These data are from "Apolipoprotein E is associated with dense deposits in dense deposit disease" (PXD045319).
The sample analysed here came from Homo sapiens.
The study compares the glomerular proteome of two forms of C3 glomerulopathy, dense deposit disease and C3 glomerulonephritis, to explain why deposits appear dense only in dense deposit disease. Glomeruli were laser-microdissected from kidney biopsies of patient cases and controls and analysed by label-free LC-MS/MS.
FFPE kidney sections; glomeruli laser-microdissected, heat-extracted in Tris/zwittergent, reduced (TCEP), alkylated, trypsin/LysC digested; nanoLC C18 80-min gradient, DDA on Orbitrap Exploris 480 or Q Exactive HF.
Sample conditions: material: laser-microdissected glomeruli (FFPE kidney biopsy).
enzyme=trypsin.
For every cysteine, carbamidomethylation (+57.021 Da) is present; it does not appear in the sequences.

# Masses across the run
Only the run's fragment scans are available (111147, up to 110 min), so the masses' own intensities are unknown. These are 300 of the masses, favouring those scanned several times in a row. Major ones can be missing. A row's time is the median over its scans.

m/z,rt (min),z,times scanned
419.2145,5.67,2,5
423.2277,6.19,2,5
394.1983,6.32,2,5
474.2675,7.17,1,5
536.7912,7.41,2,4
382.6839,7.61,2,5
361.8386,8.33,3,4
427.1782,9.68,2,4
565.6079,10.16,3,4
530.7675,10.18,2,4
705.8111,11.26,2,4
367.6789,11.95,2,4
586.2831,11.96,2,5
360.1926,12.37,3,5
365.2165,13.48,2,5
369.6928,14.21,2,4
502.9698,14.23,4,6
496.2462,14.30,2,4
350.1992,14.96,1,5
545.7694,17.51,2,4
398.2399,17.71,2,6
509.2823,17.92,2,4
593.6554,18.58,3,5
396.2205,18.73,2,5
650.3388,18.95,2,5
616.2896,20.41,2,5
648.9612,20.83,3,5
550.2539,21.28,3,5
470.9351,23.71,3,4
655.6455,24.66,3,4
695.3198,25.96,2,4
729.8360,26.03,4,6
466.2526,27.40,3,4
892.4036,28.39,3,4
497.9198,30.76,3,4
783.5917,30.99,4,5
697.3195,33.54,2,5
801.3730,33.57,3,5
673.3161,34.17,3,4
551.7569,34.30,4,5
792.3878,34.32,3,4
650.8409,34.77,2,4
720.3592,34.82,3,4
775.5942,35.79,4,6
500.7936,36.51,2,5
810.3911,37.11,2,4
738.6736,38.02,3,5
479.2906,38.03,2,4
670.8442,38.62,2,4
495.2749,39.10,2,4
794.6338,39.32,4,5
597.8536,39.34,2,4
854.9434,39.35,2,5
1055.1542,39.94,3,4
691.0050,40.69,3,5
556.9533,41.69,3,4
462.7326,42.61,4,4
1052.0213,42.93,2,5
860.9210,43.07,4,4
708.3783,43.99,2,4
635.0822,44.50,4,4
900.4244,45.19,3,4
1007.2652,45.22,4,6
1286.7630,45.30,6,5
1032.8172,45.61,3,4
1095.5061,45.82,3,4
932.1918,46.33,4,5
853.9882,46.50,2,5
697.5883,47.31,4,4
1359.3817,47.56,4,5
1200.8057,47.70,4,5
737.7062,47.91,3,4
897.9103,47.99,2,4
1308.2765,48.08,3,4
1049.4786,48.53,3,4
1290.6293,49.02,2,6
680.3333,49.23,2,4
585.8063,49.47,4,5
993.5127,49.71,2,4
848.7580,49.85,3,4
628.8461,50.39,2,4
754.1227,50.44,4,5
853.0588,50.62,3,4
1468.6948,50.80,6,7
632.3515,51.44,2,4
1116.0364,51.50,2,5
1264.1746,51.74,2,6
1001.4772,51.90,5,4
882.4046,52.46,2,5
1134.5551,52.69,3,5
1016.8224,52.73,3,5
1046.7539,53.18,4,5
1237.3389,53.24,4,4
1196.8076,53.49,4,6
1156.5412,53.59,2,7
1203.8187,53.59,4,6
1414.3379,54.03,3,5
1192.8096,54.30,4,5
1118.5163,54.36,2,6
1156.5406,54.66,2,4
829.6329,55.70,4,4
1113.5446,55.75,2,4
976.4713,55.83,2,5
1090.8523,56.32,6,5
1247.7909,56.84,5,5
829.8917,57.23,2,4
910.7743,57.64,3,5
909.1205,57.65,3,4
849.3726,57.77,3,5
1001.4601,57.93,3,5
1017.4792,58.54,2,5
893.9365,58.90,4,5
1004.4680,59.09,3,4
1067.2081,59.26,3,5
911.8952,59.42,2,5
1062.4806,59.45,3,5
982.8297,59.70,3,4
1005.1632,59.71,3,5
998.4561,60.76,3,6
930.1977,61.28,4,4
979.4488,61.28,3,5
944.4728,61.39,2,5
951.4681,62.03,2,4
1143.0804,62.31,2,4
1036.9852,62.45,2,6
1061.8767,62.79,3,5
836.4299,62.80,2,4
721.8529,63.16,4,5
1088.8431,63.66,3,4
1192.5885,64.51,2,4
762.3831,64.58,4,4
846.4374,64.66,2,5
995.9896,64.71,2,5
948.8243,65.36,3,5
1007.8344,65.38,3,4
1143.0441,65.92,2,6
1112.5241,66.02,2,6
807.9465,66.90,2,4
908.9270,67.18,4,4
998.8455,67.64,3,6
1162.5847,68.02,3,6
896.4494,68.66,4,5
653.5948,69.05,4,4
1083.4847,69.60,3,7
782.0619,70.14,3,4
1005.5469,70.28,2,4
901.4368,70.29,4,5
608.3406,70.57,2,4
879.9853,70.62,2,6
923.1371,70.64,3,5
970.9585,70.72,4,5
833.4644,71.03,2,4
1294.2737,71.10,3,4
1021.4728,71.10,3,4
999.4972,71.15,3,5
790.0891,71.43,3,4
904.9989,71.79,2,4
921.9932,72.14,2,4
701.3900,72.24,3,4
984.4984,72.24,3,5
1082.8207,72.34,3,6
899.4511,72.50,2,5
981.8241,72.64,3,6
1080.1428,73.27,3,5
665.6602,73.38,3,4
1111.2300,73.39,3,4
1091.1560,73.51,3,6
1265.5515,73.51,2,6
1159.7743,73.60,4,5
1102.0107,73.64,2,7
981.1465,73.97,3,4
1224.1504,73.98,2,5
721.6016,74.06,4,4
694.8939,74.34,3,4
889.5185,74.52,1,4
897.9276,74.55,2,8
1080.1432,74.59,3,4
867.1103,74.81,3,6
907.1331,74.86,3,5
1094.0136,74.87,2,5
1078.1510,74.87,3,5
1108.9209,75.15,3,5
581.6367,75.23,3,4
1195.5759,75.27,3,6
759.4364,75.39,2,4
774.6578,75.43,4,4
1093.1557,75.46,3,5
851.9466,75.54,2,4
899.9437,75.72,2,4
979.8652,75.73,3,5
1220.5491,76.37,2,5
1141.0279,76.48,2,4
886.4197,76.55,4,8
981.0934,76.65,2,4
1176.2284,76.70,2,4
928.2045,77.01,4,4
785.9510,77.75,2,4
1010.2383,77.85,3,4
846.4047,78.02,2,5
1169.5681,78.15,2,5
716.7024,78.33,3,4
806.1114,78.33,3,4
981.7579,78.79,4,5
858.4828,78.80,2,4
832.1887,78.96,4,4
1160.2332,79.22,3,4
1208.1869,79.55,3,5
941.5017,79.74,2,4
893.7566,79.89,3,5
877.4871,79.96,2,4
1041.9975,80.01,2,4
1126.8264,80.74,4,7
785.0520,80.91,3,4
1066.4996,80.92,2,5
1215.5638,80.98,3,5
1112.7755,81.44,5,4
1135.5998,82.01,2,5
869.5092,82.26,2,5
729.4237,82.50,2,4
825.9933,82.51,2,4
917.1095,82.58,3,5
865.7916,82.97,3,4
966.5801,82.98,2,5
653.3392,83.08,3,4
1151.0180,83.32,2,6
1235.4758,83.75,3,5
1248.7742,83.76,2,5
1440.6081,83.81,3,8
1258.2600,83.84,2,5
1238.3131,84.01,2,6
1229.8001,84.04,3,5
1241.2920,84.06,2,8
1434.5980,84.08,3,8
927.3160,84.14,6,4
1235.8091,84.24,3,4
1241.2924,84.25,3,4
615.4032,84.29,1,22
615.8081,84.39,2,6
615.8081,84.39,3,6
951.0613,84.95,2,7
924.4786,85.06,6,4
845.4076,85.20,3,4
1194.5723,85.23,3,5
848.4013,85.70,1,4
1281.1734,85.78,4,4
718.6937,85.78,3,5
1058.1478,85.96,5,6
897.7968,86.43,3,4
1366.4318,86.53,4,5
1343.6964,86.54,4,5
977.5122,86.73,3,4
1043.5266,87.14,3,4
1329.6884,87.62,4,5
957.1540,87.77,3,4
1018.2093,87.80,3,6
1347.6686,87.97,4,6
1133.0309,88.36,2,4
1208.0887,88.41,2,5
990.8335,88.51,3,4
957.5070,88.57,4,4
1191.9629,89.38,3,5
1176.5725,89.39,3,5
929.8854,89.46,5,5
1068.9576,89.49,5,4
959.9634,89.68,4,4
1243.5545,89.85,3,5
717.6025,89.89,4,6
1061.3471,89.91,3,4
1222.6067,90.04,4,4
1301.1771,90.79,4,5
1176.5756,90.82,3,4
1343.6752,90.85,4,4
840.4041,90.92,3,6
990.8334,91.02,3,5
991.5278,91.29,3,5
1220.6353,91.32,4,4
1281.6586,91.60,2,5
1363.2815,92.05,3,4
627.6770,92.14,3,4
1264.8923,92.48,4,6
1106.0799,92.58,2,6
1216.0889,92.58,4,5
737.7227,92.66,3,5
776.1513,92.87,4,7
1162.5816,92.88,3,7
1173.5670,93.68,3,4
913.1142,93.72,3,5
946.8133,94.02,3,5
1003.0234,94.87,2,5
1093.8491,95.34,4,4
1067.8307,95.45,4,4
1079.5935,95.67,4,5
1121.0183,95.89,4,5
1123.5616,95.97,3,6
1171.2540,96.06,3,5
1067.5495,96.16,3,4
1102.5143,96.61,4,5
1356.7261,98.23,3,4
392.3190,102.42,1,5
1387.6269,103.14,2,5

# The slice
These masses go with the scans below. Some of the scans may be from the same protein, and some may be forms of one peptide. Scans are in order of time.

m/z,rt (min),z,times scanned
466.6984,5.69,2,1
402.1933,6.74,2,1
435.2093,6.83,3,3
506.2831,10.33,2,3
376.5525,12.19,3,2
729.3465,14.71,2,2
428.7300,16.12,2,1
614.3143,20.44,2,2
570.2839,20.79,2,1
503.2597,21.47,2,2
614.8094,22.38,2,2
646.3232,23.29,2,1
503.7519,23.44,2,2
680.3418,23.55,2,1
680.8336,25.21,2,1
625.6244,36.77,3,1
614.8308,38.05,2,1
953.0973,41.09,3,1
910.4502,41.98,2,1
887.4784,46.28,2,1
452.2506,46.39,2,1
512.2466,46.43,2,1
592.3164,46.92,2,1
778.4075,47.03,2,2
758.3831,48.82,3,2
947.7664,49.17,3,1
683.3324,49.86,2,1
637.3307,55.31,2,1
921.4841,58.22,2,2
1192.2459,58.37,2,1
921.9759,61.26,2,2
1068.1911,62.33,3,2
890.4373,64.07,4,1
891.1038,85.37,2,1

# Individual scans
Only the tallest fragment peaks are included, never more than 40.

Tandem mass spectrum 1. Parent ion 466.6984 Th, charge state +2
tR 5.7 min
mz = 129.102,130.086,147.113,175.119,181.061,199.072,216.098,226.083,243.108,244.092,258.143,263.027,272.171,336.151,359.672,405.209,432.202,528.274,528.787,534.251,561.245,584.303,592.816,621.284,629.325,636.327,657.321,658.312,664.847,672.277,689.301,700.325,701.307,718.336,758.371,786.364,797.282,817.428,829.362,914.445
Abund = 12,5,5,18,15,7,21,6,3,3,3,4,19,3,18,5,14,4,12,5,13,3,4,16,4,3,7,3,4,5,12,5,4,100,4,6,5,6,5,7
Best candidate: ENQECPR
Reliability: 0.99
Competing matches: none close
From: Nestin (NES, P48681)
Assigned peaks: 216.098 [a2], 272.171 [y2], 175.119 [y1], 432.202 [y3], 561.245 [y4], 689.301 [y5], 226.083 [b2-H2O], 672.277 [y5-NH3], 244.092 [b2], 336.151 [y5-H2O++]

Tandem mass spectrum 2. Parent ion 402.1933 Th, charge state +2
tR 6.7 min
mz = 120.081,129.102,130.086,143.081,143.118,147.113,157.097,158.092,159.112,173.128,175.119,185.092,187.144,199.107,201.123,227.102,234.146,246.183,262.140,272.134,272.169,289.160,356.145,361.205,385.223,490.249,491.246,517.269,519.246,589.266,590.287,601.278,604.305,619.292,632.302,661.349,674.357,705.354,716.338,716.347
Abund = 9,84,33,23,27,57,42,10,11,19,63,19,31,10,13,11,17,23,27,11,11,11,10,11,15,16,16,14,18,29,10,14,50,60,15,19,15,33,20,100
Best candidate: SPEEVDK
Reliability: 0.99
Competing matches: none close
From: Nestin (NES, P48681)
Assigned peaks: 716.347 [y6], 129.102 [y1-H2O], 619.292 [y5], 147.113 [y1], 157.097 [a2], 130.086 [y1-NH3], 262.140 [y2], 185.092 [b2], 490.249 [y4], 601.278 [y5-H2O], 361.205 [y3], 356.145 [int(PEE)]

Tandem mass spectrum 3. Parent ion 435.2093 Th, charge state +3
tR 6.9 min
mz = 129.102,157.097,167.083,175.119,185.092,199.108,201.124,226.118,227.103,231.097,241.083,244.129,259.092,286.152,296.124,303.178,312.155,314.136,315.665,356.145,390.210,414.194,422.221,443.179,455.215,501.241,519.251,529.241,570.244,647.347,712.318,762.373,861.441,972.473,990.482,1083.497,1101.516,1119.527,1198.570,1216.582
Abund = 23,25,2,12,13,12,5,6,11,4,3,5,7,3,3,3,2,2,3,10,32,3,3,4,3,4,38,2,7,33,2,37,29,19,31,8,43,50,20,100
Relative to scan 2, this peptide measures about 500.23 Da heavier. Recurring here: scan 2's b2. Moved by the same mass: scan 2's y1 to 647.347 (y5 here), y2 to 762.373 (y6 here), y3 to 861.441 (y7 here), y4 to 990.482 (y8 here), y5 to 1119.527 (y9 here).
Best candidate: SPEEVDKESQR
Reliability: 0.99
Competing matches: none close
From: Nestin (NES, P48681)
Assigned peaks: 1216.582 [y10], 1119.527 [y9], 1101.516 [y9-H2O], 519.251 [y4], 762.373 [y6], 647.347 [y5], 390.210 [y3], 990.482 [y8], 861.441 [y7], 157.097 [a2], 1198.570 [y10-H2O], 972.473 [y8-H2O], 185.092 [b2], 175.119 [y1], 199.108 [int(PE-CO)], 227.103 [int(PE)], 356.145 [int(PEE)], 259.092 [int(EE)], 570.244 [int(PEEVD)], 244.129 [int(DK)], 501.241 [y4-H2O], 231.097 [int(EE-CO)], 443.179 [b4], 422.221 [y7-H2O++], 455.215 [int(PEEV)], 241.083 [int(EE-H2O)], 303.178 [y2], 296.124 [b3-H2O], 286.152 [y2-NH3], 315.665 [y5-NH3++], 167.083 [b2-H2O], 314.136 [b3]

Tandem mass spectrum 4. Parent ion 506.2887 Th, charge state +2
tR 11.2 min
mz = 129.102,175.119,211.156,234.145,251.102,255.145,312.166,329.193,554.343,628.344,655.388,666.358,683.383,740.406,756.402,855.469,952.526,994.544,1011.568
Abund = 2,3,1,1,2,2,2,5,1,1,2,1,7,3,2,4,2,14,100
Best candidate: RVQGLEGPR
Reliability: 0.99
Competing matches: none close
From: Nestin (NES, P48681)
Assigned peaks: 1011.568 [parent], 683.383 [b6], 329.193 [y3], 855.469 [y8], 740.406 [b7], 175.119 [y1], 756.402 [y7], 255.145 [y2-NH3], 655.388 [a6], 312.166 [y3-NH3], 554.343 [b5], 666.358 [b6-NH3], 628.344 [y6]

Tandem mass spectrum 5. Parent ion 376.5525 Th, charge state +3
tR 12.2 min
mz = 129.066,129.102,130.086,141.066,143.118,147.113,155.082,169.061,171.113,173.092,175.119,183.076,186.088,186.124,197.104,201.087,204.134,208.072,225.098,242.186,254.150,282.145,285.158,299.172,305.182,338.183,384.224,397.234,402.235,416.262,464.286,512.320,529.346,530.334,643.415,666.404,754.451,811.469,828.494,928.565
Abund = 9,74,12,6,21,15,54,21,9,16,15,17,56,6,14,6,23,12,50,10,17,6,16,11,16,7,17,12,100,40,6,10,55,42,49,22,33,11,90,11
Best candidate: EAVGQLKPTGK
Reliability: 0.99
Competing matches: none close
From: Nestin (NES, P48681)
Assigned peaks: 402.235 [y4], 828.494 [y8], 129.102 [y1-H2O], 186.088 [int(GQ)], 643.415 [y6], 530.334 [y5], 754.451 [y7-NH3], 204.134 [y2], 143.118 [int(AV-CO)], 183.076 [b2-H2O], 384.224 [y4-H2O], 305.182 [y3], 173.092 [a2], 285.158 [int(VGQ)], 147.113 [y1], 130.086 [y1-NH3], 299.172 [int(GQL)], 811.469 [y8-NH3], 242.186 [int(LK)], 512.320 [y5-H2O], 171.113 [int(AV)], 282.145 [b3-H2O], 464.286 [y9++], 201.087 [b2], 186.124 [y2-H2O]

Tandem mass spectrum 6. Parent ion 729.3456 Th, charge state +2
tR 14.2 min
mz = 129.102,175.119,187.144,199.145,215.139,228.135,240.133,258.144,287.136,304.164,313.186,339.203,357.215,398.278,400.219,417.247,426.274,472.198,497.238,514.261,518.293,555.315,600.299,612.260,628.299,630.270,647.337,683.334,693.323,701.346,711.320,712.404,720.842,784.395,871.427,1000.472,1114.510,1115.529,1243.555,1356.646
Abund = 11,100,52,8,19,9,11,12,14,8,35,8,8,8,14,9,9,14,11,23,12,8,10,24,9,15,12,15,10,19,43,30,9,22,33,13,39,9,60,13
Best candidate: TLENQ[+0.9840]SHETLER
Reliability: 0.98
Competing matches: none close
From: Nestin (NES, P48681)
Assigned peaks: 175.119 [y1], 1243.555 [y10], 187.144 [a2], 1114.510 [y9], 871.427 [y7], 784.395 [y6], 215.139 [b2], 400.219 [y3-NH3], 287.136 [y2-NH3], 1000.472 [y8], 1356.646 [y11], 647.337 [y5], 518.293 [y4], 417.247 [y3], 304.164 [y2]

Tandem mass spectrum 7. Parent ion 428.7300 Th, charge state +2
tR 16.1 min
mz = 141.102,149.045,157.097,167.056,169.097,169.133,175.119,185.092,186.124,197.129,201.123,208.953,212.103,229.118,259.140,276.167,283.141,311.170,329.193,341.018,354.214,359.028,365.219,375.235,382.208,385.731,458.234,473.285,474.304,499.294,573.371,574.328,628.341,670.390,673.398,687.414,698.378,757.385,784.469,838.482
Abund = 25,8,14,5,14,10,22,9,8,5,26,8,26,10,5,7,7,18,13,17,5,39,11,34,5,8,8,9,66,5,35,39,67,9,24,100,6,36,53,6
Relative to scan 4, the neutral mass is about 155.12 Da lighter. Shared peaks include that scan's y1, y3 and y6.
Best candidate: VQ[+0.9840]GLEGPR
Reliability: 0.99
Competing matches: none close
From: Nestin (NES, P48681)
Assigned peaks: 628.341 [y6], 757.385 [y7], 201.123 [a2], 175.119 [y1], 329.193 [y3], 229.118 [b2], 458.234 [y4]

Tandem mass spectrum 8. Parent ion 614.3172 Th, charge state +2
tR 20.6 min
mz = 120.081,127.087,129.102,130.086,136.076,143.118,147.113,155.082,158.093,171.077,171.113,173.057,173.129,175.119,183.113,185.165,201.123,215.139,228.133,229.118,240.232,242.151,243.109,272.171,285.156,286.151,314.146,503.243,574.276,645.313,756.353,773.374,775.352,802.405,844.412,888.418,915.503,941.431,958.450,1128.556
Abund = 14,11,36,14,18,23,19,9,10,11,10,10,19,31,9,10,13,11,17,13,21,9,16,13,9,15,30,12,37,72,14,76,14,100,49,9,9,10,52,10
Best candidate: VGLNAQAACAPR
Reliability: 0.99
Competing matches: none close
From: Nestin (NES, P48681)
Assigned peaks: 773.374 [y7], 645.313 [y6], 958.450 [y9], 844.412 [y8], 574.276 [y5], 129.102 [a2], 175.119 [y1], 314.146 [int(NAQ)], 143.118 [int(GL-CO)], 228.133 [int(LN)], 272.171 [y2], 503.243 [y4], 158.093 [y1-NH3], 941.431 [y9-NH3], 171.113 [int(GL)], 1128.556 [y11], 285.156 [int(GLN)]

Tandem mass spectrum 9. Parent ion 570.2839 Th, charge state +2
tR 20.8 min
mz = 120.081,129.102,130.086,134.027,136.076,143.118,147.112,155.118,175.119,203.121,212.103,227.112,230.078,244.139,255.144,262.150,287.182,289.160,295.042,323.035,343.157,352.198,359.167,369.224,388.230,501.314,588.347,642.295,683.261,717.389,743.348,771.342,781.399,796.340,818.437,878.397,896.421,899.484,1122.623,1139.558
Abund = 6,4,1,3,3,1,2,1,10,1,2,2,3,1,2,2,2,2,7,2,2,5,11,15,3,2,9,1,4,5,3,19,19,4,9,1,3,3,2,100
Best candidate: SRDPWEPPR
Reliability: 0.99
Competing matches: none close
From: Nestin (NES, P48681)
Assigned peaks: 1139.558 [parent], 771.342 [b6], 781.399 [y6], 369.224 [y3], 359.167 [b3], 175.119 [y1], 352.198 [y3-NH3], 743.348 [a6], 896.421 [y7], 227.112 [b2-NH3], 255.144 [y2-NH3], 244.139 [b2], 642.295 [b5]

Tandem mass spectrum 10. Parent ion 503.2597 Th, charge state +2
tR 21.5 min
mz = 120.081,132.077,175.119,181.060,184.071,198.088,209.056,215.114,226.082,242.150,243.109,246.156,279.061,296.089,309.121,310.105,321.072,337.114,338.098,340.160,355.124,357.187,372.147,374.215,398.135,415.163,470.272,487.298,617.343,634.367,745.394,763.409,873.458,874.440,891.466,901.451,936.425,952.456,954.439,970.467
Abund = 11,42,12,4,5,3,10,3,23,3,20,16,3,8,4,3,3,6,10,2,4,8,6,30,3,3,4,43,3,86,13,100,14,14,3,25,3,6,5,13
Best candidate: NQEFLQAR
Reliability: 0.99
Competing matches: none close
From: Nestin (NES, P48681)
Assigned peaks: 763.409 [y6], 634.367 [y5], 487.298 [y4], 374.215 [y3], 226.082 [b2-NH3], 243.109 [b2], 246.156 [y2], 873.458 [y7-H2O], 874.440 [y7-NH3], 745.394 [y6-H2O], 175.119 [y1], 120.081 [imm F], 357.187 [y3-NH3], 372.147 [b3], 470.272 [y4-NH3], 355.124 [b3-NH3], 242.150 [int(LQ)], 617.343 [y5-NH3], 891.466 [y7], 215.114 [a2]

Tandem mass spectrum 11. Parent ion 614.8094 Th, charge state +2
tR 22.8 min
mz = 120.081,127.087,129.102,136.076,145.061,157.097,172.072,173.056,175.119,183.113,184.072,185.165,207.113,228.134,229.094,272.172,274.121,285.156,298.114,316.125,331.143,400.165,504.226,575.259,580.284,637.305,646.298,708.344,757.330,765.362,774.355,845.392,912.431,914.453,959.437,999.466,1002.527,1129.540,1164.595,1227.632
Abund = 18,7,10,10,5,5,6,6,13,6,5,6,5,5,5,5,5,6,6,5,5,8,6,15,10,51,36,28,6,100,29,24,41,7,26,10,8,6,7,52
Best candidate: unidentified

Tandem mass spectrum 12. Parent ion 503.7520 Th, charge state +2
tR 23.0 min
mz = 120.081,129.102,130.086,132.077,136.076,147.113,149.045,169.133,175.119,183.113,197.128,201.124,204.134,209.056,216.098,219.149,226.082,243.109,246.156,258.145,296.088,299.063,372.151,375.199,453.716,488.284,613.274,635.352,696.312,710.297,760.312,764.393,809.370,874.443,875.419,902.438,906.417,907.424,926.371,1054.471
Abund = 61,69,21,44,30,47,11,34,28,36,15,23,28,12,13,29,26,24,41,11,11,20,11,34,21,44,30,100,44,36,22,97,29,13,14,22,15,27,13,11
Relative to scan 10, this peptide measures about 0.98 Da heavier. The peaks in common include that scan's b2, b3, y1 and y2. Shifted by that mass: that scan's y3 to 375.199, y4 to 488.284, y5 to 635.352, y6 to 764.393.
Best candidate: NQEFLQ[+0.9840]AR
Reliability: 0.99
Competing matches: none close
From: Nestin (NES, P48681)
Assigned peaks: 635.352 [y5], 764.393 [y6], 120.081 [imm F], 488.284 [y4], 246.156 [y2], 375.199 [y3], 175.119 [y1], 226.082 [b2-NH3], 243.109 [b2], 875.419 [y7-NH3], 874.443 [y7-H2O], 372.151 [b3]

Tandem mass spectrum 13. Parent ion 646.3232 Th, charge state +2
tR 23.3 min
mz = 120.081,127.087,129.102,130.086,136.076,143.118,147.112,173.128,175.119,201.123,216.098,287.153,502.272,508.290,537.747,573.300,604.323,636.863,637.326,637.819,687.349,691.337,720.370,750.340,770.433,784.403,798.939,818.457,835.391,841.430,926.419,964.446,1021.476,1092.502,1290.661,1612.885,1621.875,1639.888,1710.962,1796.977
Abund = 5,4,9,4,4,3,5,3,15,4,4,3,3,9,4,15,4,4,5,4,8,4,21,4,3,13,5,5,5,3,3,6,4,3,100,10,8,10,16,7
Best candidate: EDTQTLQSLQ[+0.9840]K
Reliability: 0.35
Competing matches: EDTQTLQ[+0.9840]SLQK (0.30); none of these (0.35)
From: Nestin (NES, P48681), if the peptide is right
Assigned peaks for the leading candidate: 129.102 [y1-H2O], 637.326 [parent-H2O++], 147.112 [y1], 818.457 [y7], 130.086 [y1-NH3], 637.819 [parent-NH3++], 604.323 [y5]

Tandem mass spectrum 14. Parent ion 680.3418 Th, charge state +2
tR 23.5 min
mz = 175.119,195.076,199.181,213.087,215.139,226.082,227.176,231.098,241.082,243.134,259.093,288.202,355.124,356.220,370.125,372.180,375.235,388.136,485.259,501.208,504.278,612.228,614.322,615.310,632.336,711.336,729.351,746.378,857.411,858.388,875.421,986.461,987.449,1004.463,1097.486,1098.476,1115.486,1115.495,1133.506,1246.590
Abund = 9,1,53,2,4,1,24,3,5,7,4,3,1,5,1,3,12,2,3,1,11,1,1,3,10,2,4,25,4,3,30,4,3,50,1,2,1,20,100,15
Best candidate: LLEEENQESLR
Reliability: 0.99
Competing matches: none close
From: Nestin (NES, P48681)
Assigned peaks: 1133.506 [y9], 199.181 [a2], 1004.463 [y8], 875.421 [y7], 746.378 [y6], 227.176 [b2], 1115.495 [y9-H2O], 1246.590 [y10], 375.235 [y3], 504.278 [y4], 632.336 [y5], 175.119 [y1], 243.134 [int(LE)], 356.220 [b3], 241.082 [int(EE-H2O)], 215.139 [int(LE-CO)], 259.093 [int(EE)], 857.411 [y7-H2O], 729.351 [y6-NH3], 986.461 [y8-H2O], 858.388 [y7-NH3], 615.310 [y5-NH3], 288.202 [y2], 485.259 [b4], 231.098 [int(EE-CO)], 388.136 [int(EEE)], 370.125 [int(EEE-H2O)], 614.322 [y5-H2O]

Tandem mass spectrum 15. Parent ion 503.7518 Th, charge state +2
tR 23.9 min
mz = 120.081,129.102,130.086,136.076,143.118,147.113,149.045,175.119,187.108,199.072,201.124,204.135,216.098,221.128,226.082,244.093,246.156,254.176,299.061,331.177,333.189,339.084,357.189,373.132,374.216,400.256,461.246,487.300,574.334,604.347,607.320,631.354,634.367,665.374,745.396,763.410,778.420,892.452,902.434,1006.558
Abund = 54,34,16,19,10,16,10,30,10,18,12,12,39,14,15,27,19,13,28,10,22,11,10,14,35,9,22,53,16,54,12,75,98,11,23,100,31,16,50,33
Relative to scan 10, the neutral mass is about 0.98 Da heavier. Recurring here: that scan's y1, y2, y3, y4, y5 and y6. Moved by the same mass: scan 10's b2 to 244.093, b3 to 373.132, y7 to 892.452.
Best candidate: NQ[+0.9840]EFLQAR
Reliability: 0.80
Competing matches: N[+0.9840]QEFLQAR (0.20)
From: Nestin (NES, P48681)
Assigned peaks for the leading candidate: 763.410 [y6], 634.367 [y5], 120.081 [imm F], 487.300 [y4], 216.098 [a2], 374.216 [y3], 175.119 [y1], 244.093 [b2], 745.396 [y6-H2O], 246.156 [y2], 892.452 [y7], 226.082 [b2-H2O], 373.132 [b3], 357.189 [y3-NH3]

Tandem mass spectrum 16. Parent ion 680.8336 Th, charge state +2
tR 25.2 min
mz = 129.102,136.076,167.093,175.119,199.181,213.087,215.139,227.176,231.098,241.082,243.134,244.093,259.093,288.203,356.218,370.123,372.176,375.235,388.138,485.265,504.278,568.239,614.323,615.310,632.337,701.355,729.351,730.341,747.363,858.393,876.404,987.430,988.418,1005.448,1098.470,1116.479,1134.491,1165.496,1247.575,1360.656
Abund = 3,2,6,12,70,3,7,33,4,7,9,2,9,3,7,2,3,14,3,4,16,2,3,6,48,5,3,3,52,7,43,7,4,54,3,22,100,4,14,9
Against scan 14, this peptide measures about 0.98 Da heavier. The peaks in common include that scan's b2, b3, b4, y1, y2, y3, y4 and y5. Shifted by that mass: scan 14's y6 to 747.363, y7 to 876.404, y8 to 1005.448, y9 to 1134.491, y10 to 1247.575.
Best candidate: LLEEEN[+0.9840]QESLR
Reliability: 0.99
Competing matches: none close
From: Nestin (NES, P48681)
Assigned peaks: 1134.491 [y9], 199.181 [a2], 1005.448 [y8], 747.363 [y6], 632.337 [y5], 876.404 [y7], 227.176 [b2], 1116.479 [y9-H2O], 504.278 [y4], 1247.575 [y10], 375.235 [y3], 175.119 [y1], 259.093 [int(EE)], 1360.656 [parent], 243.134 [int(LE)], 858.393 [y7-H2O], 356.218 [b3], 241.082 [int(EE-H2O)], 987.430 [y8-H2O], 215.139 [int(LE-CO)], 615.310 [y5-NH3], 485.265 [b4], 231.098 [int(EE-CO)], 988.418 [y8-NH3], 730.341 [y6-NH3], 288.203 [y2], 388.138 [int(EEE)], 372.176 [int(LEE)], 729.351 [y6-H2O], 614.323 [y5-H2O], 244.093 [int(N[+0.9840]Q)], 370.123 [int(EEE-H2O)]

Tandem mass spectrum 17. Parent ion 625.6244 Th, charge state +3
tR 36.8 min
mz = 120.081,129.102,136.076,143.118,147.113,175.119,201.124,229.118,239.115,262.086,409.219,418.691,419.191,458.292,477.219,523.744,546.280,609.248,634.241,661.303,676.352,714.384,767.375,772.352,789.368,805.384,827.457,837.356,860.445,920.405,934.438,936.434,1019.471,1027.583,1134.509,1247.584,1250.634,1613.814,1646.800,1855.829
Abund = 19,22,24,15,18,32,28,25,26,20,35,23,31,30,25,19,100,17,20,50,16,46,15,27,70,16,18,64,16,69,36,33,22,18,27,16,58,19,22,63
Best candidate: EEVM[+15.9949]EPPLEEESLEAK
Reliability: 0.90
Competing matches: none close
From: Nestin (NES, P48681)
Assigned peaks: 934.438 [y8], 201.124 [y2-NH3], 129.102 [y1-H2O], 634.241 [b5], 147.113 [y1], 676.352 [y6]

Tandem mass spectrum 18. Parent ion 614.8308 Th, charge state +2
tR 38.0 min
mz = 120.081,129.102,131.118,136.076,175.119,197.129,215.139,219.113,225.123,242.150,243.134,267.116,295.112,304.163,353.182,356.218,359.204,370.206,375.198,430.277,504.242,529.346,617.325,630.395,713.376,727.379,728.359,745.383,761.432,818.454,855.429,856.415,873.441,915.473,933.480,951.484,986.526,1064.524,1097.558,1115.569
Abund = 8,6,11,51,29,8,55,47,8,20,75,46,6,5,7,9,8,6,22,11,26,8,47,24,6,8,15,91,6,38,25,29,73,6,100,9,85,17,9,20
Best candidate: LELQQLQ[+0.9840]AER
Reliability: 0.99
Competing matches: none close
From: Nestin (NES, P48681)
Assigned peaks: 745.383 [y6], 986.526 [y8], 243.134 [b2], 873.441 [y7], 215.139 [a2], 617.325 [y5], 856.415 [y7-NH3], 175.119 [y1], 504.242 [y4], 855.429 [y7-H2O], 375.198 [y3], 1115.569 [y9], 242.150 [int(LQ)], 728.359 [y6-NH3], 356.218 [b3], 1097.558 [y9-H2O], 727.379 [y6-H2O], 225.123 [b2-H2O], 370.206 [int(LQQ)], 304.163 [y2]

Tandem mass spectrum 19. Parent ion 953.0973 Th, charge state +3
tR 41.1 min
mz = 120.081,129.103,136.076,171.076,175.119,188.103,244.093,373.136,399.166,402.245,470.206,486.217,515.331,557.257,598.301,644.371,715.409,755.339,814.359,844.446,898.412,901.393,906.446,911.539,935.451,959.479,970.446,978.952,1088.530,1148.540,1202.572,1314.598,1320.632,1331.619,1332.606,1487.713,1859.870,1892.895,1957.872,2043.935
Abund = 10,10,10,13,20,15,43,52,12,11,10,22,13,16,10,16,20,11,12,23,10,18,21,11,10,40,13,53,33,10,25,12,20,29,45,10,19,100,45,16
Best candidate: DQELAQESPPGM[+15.9949]AGVENEDEAELNLR
Reliability: 0.98
Competing matches: none close
From: Nestin (NES, P48681)
Assigned peaks: 1892.895 [y18-CH4SO], 978.952 [y18++], 373.136 [b3], 244.093 [b2], 959.479 [y8], 1088.530 [y9], 1331.619 [y11], 1202.572 [y10], 844.446 [y7], 486.217 [b4], 175.119 [y1], 715.409 [y6], 1859.870 [y17], 901.393 [b8], 644.371 [y5], 557.257 [b5], 2043.935 [y19], 515.331 [y4], 970.446 [y18-NH3++], 814.359 [b7], 1314.598 [y11-NH3], 402.245 [y3], 1487.713 [y13], 470.206 [int(PPGM[+15.9949]A)]

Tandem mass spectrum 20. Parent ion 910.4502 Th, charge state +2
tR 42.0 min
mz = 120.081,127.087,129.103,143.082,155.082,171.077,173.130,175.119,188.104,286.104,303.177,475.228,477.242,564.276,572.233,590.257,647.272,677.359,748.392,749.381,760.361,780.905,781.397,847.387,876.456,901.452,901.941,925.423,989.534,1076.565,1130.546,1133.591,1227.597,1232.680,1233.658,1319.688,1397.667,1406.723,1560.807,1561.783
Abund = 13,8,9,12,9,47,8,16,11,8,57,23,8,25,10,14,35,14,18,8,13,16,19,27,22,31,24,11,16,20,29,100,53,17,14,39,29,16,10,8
Best candidate: WGP[+15.9949]GSSVGSLQALSSSQR
Reliability: 0.40
Competing matches: W[+15.9949]GPGSSVGSLQALSSSQR (0.30); none of these (0.30)
From: Nestin (NES, P48681), if the peptide is right
Assigned peaks for the leading candidate: 1133.591 [y11], 303.177 [y2], 171.077 [int(GP[+15.9949])], 1319.688 [y13], 901.452 [parent-H2O++], 564.276 [y5], 901.941 [parent-NH3++], 876.456 [y8], 1076.565 [y10], 748.392 [y7], 989.534 [y9], 175.119 [y1], 1406.723 [y14], 677.359 [y6], 143.082 [int(GP[+15.9949]-CO)], 477.242 [y4]

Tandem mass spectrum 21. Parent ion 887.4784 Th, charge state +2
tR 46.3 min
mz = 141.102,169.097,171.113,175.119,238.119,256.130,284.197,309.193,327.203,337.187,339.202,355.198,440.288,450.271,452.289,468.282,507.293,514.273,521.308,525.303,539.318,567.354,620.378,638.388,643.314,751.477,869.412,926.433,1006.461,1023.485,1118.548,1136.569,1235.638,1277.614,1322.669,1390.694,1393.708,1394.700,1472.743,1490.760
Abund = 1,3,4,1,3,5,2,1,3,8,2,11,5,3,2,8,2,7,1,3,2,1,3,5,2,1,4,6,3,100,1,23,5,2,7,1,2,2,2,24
Best candidate: VAIPASVLPGPEEPGGQR
Reliability: 0.99
Competing matches: none close
From: Nestin (NES, P48681)
Assigned peaks: 1023.485 [y10], 1490.760 [y15], 1136.569 [y11], 355.198 [int(PASV)], 468.282 [int(PASVL)], 514.273 [y5], 1322.669 [y13], 926.433 [y9], 638.388 [b7], 256.130 [int(PAS)], 1235.638 [y12], 171.113 [b2], 869.412 [y8], 169.097 [int(PA)], 238.119 [int(PAS-H2O)], 620.378 [b7-H2O], 1006.461 [y10-NH3], 643.314 [y6], 539.318 [b6], 1394.700 [y14 13C], 452.289 [b5], 1393.708 [y14], 1472.743 [y15-H2O], 284.197 [b3], 521.308 [b6-H2O], 141.102 [int(PA-CO)], 175.119 [y1], 751.477 [b8]

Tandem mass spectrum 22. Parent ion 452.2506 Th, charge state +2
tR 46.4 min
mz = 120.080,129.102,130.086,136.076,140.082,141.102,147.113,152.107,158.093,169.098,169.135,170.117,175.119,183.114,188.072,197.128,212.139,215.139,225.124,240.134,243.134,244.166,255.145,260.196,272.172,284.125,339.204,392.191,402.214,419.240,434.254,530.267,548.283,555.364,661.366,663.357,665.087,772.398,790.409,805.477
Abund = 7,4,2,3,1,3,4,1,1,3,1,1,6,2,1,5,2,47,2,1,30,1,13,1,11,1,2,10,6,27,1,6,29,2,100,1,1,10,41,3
Best candidate: LELQ[+0.9840]FPR
Reliability: 0.99
Competing matches: none close
From: Nestin (NES, P48681)
Assigned peaks: 661.366 [y5], 215.139 [a2], 790.409 [y6], 243.134 [b2], 548.283 [y4], 419.240 [y3], 255.145 [y2-NH3], 272.172 [y2], 772.398 [y6-H2O], 120.080 [imm F], 402.214 [y3-NH3], 175.119 [y1], 225.124 [b2-H2O], 158.093 [y1-NH3]

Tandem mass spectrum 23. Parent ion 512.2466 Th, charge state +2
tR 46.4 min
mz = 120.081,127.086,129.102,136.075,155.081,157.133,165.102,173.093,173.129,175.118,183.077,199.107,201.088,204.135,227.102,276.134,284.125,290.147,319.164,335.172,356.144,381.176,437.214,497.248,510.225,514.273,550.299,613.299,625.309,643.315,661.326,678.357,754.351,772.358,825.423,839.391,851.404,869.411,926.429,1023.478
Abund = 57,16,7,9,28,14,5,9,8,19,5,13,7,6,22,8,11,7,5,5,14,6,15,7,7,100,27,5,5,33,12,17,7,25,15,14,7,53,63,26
Relative to scan 21, the neutral mass is about 750.46 Da lighter. Recurring here: that scan's y1, y5, y6, y8 and y9.
Best candidate: PGPEEPGGQR
Reliability: 0.99
Competing matches: none close
From: Nestin (NES, P48681)
Assigned peaks: 514.273 [y5], 926.429 [y9], 869.411 [y8], 643.315 [y6], 155.081 [b2], 1023.478 [parent], 772.358 [y7], 227.102 [int(PE)], 175.118 [y1], 127.086 [a2], 356.144 [int(PEE)], 199.107 [int(PE-CO)], 284.125 [int(GPE)], 497.248 [y5-NH3], 754.351 [y7-H2O], 851.404 [y8-H2O], 381.176 [b4], 625.309 [y6-H2O]

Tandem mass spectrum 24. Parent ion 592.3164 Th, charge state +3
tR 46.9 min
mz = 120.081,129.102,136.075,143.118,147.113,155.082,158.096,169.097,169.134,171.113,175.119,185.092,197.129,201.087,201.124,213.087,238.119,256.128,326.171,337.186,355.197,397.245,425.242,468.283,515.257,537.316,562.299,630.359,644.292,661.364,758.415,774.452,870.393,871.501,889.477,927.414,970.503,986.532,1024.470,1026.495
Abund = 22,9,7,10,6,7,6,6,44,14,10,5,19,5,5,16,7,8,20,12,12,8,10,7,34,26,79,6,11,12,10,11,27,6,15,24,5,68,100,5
Against scan 21, this peptide measures about 0.99 Da heavier. The peaks in common include scan 21's b2 and y1. Moved by the same mass: scan 21's y5 to 515.257, y6 to 644.292, y8 to 870.393, y9 to 927.414, y10 to 1024.470.
Best candidate: VAIPASVLPGPEEPGGQ[+0.9840]R
Reliability: 0.85
Competing matches: none of these (0.15)
From: Nestin (NES, P48681)
Assigned peaks: 1024.470 [y10], 515.257 [y5], 870.393 [y8], 927.414 [y9], 171.113 [b2], 355.197 [int(PASV)], 644.292 [y6], 175.119 [y1], 143.118 [a2], 397.245 [int(SVLP)], 256.128 [int(PAS)], 468.283 [int(PASVL)], 238.119 [int(PAS-H2O)]

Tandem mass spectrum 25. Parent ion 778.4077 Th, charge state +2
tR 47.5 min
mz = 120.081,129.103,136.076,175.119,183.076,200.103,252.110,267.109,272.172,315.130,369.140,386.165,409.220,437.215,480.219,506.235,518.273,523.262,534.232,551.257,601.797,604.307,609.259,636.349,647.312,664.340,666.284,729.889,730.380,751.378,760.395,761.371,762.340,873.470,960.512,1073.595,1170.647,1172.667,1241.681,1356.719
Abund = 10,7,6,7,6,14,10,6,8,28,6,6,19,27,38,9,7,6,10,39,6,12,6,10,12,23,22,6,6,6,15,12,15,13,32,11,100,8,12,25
Best candidate: AQDAPLSLLQ[+0.9840]TQGGR
Reliability: 0.95
Competing matches: AQDAPLSLLQTQ[+0.9840]GGR (0.05)
From: Nestin (NES, P48681)
Assigned peaks for the leading candidate: 1170.647 [y11], 960.512 [y9], 315.130 [b3], 1356.719 [y13], 760.395 [y7], 200.103 [b2], 873.470 [y8], 647.312 [y6], 1241.681 [y12], 1073.595 [y10], 518.273 [y5], 175.119 [y1], 183.076 [b2-NH3], 369.140 [b4-NH3], 386.165 [b4]

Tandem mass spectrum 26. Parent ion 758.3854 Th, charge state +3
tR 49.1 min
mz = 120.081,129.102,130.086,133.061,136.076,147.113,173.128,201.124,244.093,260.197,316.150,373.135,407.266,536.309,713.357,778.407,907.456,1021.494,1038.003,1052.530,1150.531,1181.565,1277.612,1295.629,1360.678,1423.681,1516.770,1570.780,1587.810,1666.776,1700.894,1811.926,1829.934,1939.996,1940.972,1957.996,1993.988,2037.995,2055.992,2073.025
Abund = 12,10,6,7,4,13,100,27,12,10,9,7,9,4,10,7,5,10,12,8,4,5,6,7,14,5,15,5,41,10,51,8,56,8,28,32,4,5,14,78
Best candidate: SLDQEIARPLENENQEFLK
Reliability: 0.99
Competing matches: none close
From: Nestin (NES, P48681)
Assigned peaks: 173.128 [a2], 2073.025 [y17], 1829.934 [y15], 1700.894 [y14], 1587.810 [y13], 1957.996 [y16], 1940.972 [y16-NH3], 201.124 [b2], 1516.770 [y12], 2055.992 [y17-NH3], 1360.678 [y11], 147.113 [y1], 244.093 [int(DQ)], 120.081 [imm F], 260.197 [y2], 1021.494 [y8], 129.102 [y1-H2O], 316.150 [b3], 407.266 [y3], 1939.996 [y16-H2O], 1811.926 [y15-H2O], 373.135 [int(DQE)], 778.407 [y6], 130.086 [y1-NH3], 907.456 [y7], 1570.780 [y13-NH3], 1150.531 [y9], 536.309 [y4]

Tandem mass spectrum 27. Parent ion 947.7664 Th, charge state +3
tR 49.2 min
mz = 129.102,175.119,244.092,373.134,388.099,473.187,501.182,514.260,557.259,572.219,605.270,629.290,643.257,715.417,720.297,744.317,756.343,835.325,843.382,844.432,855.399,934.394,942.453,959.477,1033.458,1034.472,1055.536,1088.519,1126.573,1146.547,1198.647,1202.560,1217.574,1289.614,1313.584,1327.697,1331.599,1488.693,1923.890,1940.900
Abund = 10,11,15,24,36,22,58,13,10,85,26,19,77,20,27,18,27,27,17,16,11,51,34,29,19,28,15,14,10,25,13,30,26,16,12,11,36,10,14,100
Relative to scan 19, the neutral mass is about 15.99 Da lighter. Shared peaks include that scan's b2, b3, b5, y1, y8, y9, y10 and y11.
Best candidate: DQELAQESPPGMAGVENEDEAELNLR
Reliability: 0.90
Competing matches: none close
From: Nestin (NES, P48681)
Assigned peaks: 1940.900 [y18], 1331.599 [y11], 942.453 [y8-NH3], 1202.560 [y10], 959.477 [y8], 373.134 [b3], 244.092 [b2], 1923.890 [y18-NH3], 1088.519 [y9], 1313.584 [y11-H2O], 175.119 [y1], 557.259 [b5]

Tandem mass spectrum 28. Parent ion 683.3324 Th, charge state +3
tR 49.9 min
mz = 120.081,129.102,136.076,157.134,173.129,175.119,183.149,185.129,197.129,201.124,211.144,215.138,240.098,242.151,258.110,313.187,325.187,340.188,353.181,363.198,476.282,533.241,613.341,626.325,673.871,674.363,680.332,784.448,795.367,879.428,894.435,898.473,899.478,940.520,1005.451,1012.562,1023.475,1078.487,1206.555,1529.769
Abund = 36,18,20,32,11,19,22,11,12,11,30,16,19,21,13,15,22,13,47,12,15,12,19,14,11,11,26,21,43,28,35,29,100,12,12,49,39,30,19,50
Best candidate: EIQEPLESVEVN[+0.9840]QETFR
Reliability: 0.85
Competing matches: none of these (0.15)
From: Nestin (NES, P48681)
Assigned peaks: 353.181 [b3-H2O], 795.367 [y6], 1023.475 [y8], 120.081 [imm F], 894.435 [y7], 680.332 [y5], 175.119 [y1], 215.138 [a2], 340.188 [int(EPL)], 1005.451 [y8-H2O]

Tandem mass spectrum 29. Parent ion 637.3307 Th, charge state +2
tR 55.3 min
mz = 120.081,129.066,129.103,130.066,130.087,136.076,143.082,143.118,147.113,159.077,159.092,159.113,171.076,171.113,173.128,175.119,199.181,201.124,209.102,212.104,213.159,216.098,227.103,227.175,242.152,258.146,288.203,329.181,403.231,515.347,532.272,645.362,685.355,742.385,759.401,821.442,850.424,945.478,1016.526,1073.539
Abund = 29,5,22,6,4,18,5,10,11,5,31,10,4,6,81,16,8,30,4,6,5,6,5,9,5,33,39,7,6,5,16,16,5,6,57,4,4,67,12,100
Best candidate: SLGAWNLEN[+0.9840]LR
Reliability: 0.99
Competing matches: none close
From: Nestin (NES, P48681)
Assigned peaks: 1073.539 [y9], 173.128 [a2], 945.478 [y7], 759.401 [y6], 288.203 [y2], 258.146 [b3], 159.092 [imm W], 201.124 [b2], 175.119 [y1], 532.272 [y4], 645.362 [y5], 1016.526 [y8], 143.118 [int(LG-CO)], 329.181 [b4], 742.385 [b7], 403.231 [y3], 171.113 [int(LG)], 129.066 [int(GA)], 242.152 [int(LGA)]

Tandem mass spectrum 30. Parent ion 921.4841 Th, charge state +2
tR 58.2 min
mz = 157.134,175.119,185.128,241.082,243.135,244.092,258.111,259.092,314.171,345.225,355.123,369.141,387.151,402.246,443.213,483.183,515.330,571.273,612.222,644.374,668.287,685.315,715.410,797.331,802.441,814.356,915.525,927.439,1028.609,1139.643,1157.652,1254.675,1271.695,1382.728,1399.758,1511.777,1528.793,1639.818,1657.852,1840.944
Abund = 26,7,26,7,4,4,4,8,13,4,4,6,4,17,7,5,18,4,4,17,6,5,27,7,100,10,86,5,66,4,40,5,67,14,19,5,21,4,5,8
Best candidate: ALEEQNELLSAELGGLR
Reliability: 0.99
Competing matches: none close
From: Nestin (NES, P48681)
Assigned peaks: 802.441 [y8], 915.525 [y9], 1271.695 [y12], 1028.609 [y10], 1157.652 [y11], 715.410 [y7], 185.128 [b2], 157.134 [a2], 1528.793 [y14], 1399.758 [y13], 515.330 [y5], 402.246 [y4], 644.374 [y6], 1382.728 [y13-NH3], 314.171 [b3], 814.356 [b7], 259.092 [int(EE)], 443.213 [b4], 241.082 [int(EE-H2O)], 175.119 [y1], 797.331 [b7-NH3], 369.141 [int(EEQ-H2O)], 668.287 [b6-NH3], 927.439 [b8], 1657.852 [y15], 1511.777 [y14-NH3], 685.315 [b6], 1254.675 [y12-NH3], 1639.818 [y15-H2O], 258.111 [int(EQ)], 387.151 [int(EEQ)], 1139.643 [y11-H2O], 345.225 [y3], 244.092 [int(NE)], 243.135 [int(LE)], 571.273 [b5]

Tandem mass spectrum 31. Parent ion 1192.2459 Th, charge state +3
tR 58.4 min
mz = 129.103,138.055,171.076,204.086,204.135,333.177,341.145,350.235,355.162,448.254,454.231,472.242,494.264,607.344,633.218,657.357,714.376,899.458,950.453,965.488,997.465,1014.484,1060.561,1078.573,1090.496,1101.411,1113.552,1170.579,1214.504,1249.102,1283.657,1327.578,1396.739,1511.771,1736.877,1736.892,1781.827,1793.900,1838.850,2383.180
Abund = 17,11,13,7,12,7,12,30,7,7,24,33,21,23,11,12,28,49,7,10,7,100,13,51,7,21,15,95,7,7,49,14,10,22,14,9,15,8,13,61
Best candidate: EDKVPGPLEIPSGM[+15.9949]EDAGPGADIIGVN[+0.9840]GQGPNLEGK
Reliability: 0.65
Competing matches: EDKVPGPLEIP[+15.9949]SGMEDAGPGADIIGVN[+0.9840]GQGPNLEGK (0.25)
From: Nestin (NES, P48681)
Assigned peaks for the leading candidate: 1014.484 [y10], 1170.579 [y12], 1078.573 [b10], 1283.657 [y13], 899.458 [y9], 472.242 [b4], 714.376 [y7], 454.231 [b4-H2O], 607.344 [int(PGPLEI)], 1511.771 [y15], 494.264 [int(PGPLE)], 129.103 [y1-H2O], 1113.552 [y11], 1781.827 [b17], 1736.877 [y18], 1838.850 [b18], 1060.561 [b10-H2O], 341.145 [int(DAGP)], 204.135 [y2], 657.357 [y6], 633.218 [int(PSGM[+15.9949]ED)], 1396.739 [y14], 965.488 [b9], 1793.900 [y19], 997.465 [y10-NH3], 333.177 [y3], 355.162 [b3-H2O]

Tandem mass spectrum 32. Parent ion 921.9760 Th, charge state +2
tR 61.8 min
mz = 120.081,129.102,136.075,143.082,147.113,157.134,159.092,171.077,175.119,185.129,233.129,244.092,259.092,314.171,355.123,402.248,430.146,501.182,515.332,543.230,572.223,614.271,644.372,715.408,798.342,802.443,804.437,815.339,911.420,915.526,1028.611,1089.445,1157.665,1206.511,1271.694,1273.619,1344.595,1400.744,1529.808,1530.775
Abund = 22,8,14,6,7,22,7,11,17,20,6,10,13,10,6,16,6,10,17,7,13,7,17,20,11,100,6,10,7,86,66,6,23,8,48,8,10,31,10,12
Compared with scan 30, the neutral mass is about 0.98 Da heavier. Recurring here: scan 30's y5, y6, y7, y8, y9, y10, y11 and y12. Shifted by that mass: scan 30's b7 to 815.339, y13 to 1400.744, y14 to 1529.808.
Best candidate: ALEEQ[+0.9840]NELLSAELGGLR
Reliability: 0.98
Competing matches: none close
From: Nestin (NES, P48681)
Assigned peaks: 802.443 [y8], 915.526 [y9], 1028.611 [y10], 1271.694 [y12], 1400.744 [y13], 1157.665 [y11], 157.134 [a2], 715.408 [y7], 185.129 [b2], 644.372 [y6], 515.332 [y5], 175.119 [y1], 402.248 [y4], 259.092 [int(EE)], 1529.808 [y14], 815.339 [b7], 244.092 [int(Q[+0.9840]N)], 314.171 [b3]

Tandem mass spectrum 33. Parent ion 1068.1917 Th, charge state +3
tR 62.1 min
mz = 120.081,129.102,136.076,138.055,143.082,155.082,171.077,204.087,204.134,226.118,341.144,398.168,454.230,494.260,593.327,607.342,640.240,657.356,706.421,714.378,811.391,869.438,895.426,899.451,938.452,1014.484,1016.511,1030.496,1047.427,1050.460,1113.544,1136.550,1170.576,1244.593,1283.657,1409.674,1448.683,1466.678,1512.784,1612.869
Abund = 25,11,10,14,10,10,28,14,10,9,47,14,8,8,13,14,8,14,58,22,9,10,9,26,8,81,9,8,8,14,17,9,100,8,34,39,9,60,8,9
Best candidate: VPGPLEIPSGM[+15.9949]EDAGPGADIIGVN[+0.9840]GQGPNLEGK
Reliability: 0.35
Competing matches: VPGPLEIPSGMEDAGP[+15.9949]GADIIGVN[+0.9840]GQGPNLEGK (0.35); VPGPLEIP[+15.9949]SGMEDAGPGADIIGVN[+0.9840]GQGPNLEGK (0.15)
From: Nestin (NES, P48681)
Assigned peaks for the leading candidate: 1170.576 [y12], 1014.484 [y10], 1466.678 [b15], 706.421 [b7], 341.144 [int(DAGP)], 1409.674 [b14], 1283.657 [y13], 899.451 [y9], 714.378 [y7], 1113.544 [y11], 657.356 [y6], 607.342 [int(PGPLEI)], 593.327 [b6], 129.102 [y1-H2O], 155.082 [int(PG)], 204.134 [y2], 1448.683 [b15-H2O], 226.118 [int(AGP)], 454.230 [int(PNLE)], 494.260 [int(PGPLE)]

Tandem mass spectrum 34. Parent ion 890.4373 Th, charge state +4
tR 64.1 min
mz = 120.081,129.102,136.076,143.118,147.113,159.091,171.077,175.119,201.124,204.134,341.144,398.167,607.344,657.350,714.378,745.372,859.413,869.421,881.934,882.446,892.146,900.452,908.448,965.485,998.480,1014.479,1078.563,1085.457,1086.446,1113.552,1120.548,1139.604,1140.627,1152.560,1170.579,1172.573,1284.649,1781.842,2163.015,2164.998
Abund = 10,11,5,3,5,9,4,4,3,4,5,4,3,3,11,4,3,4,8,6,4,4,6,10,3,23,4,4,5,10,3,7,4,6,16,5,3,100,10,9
Best candidate: EDKVPGPLEIPSGMEDAGPGADIIGVN[+0.9840]GQGPNLEGK
Reliability: 0.50
Competing matches: EDKVPGPLEIPSGMEDAGPGADIIGVNGQ[+0.9840]GPNLEGK (0.35)
From: Nestin (NES, P48681)
Assigned peaks for the leading candidate: 1014.479 [y10], 1170.579 [y12], 714.378 [y7], 129.102 [y1-H2O], 1113.552 [y11], 2163.015 [b22], 965.485 [b9], 882.446 [y9-NH3], 1152.560 [y12-H2O], 147.113 [y1], 341.144 [int(DAGP)], 1078.563 [b10], 204.134 [y2], 657.350 [y6], 1120.548 [y23++], 607.344 [int(PGPLEI)]

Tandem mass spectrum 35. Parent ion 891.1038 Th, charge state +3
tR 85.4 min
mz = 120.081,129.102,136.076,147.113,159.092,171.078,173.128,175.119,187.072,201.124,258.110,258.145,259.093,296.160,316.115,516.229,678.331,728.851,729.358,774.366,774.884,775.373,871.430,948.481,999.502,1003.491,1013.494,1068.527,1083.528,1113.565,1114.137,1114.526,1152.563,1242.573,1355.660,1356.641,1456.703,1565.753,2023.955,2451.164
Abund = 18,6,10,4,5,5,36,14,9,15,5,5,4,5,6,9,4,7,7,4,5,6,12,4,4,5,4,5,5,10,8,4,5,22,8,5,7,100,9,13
Best candidate: SLGEEIQ[+0.9840]ESLKTLENQSHETLER
Reliability: 0.50
Competing matches: SLGEEIQESLKTLENQSHETLER selected as M+1 (0.35)
From: Nestin (NES, P48681)
Assigned peaks for the leading candidate: 173.128 [a2], 1242.573 [y10], 201.124 [b2], 175.119 [y1], 871.430 [y7], 516.229 [b5], 1355.660 [y11], 729.358 [y12++ 13C], 728.851 [y12++], 1456.703 [y12], 316.115 [int(GEE)], 258.145 [b3], 1013.494 [y17-NH3++], 678.331 [y11++], 948.481 [y16-H2O++]

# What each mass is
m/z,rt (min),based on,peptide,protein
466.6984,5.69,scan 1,ENQECPR,NES
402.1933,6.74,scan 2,SPEEVDK,NES
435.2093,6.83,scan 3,SPEEVDKESQR,NES
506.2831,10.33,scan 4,RVQGLEGPR,NES
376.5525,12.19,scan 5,EAVGQLKPTGK,NES
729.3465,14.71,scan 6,TLENQ[+0.9840]SHETLER,NES
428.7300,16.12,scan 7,VQ[+0.9840]GLEGPR,NES
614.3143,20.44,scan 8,VGLNAQAACAPR,NES
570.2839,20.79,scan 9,SRDPWEPPR,NES
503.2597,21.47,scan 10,NQEFLQAR,NES
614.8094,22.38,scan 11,unlabelled,-
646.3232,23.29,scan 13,EDTQTLQSLQ[+0.9840]K (only a guess),"NES, if the peptide is right"
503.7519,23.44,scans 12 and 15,NQEFLQ[+0.9840]AR,NES
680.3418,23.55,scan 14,LLEEENQESLR,NES
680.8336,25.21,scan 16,LLEEEN[+0.9840]QESLR,NES
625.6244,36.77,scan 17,EEVM[+15.9949]EPPLEEESLEAK,NES
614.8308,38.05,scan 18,LELQQLQ[+0.9840]AER,NES
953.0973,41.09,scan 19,DQELAQESPPGM[+15.9949]AGVENEDEAELNLR,NES
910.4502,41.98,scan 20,WGP[+15.9949]GSSVGSLQALSSSQR (only a guess),"NES, if the peptide is right"
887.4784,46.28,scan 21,VAIPASVLPGPEEPGGQR,NES
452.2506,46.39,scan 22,LELQ[+0.9840]FPR,NES
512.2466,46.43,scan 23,PGPEEPGGQR,NES
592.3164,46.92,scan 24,VAIPASVLPGPEEPGGQ[+0.9840]R,NES
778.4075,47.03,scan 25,AQDAPLSLLQ[+0.9840]TQGGR (site uncertain),NES
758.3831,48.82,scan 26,SLDQEIARPLENENQEFLK,NES
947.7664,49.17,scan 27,DQELAQESPPGMAGVENEDEAELNLR,NES
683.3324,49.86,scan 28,EIQEPLESVEVN[+0.9840]QETFR,NES
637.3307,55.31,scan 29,SLGAWNLEN[+0.9840]LR,NES
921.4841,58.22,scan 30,ALEEQNELLSAELGGLR,NES
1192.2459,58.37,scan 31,EDKVPGPLEIPSGM[+15.9949]EDAGPGADIIGVN[+0.9840]GQGPNLEGK (site uncertain),NES
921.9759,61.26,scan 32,ALEEQ[+0.9840]NELLSAELGGLR,NES
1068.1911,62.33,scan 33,VPGPLEIPSGM[+15.9949]EDAGPGADIIGVN[+0.9840]GQGPNLEGK (site uncertain),NES
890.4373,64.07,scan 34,EDKVPGPLEIPSGMEDAGPGADIIGVN[+0.9840]GQGPNLEGK (site uncertain),NES
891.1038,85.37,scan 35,SLGEEIQ[+0.9840]ESLKTLENQSHETLER (uncertain),NES

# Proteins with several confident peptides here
- Scans 1, 2, 3, 4, 5, 6, 7, 8, 9, 10, 12, 14, 15, 16, 17, 18, 19, 21, 22, 23, 24, 25, 26, 27, 28, 29, 30, 31, 32, 33, 34 and 35: 25 peptides of Nestin (NES, P48681). These scans cover residues 28-44, 149-160, 223-232, 331-337, 374-381, 407-421, 434-451, 548-577, 609-619, 790-808, 866-915, 958-983, 1117-1141, 1161-1169 and 1510-1545 of its 1621 residues. Scans 13 and 20 may belong here too.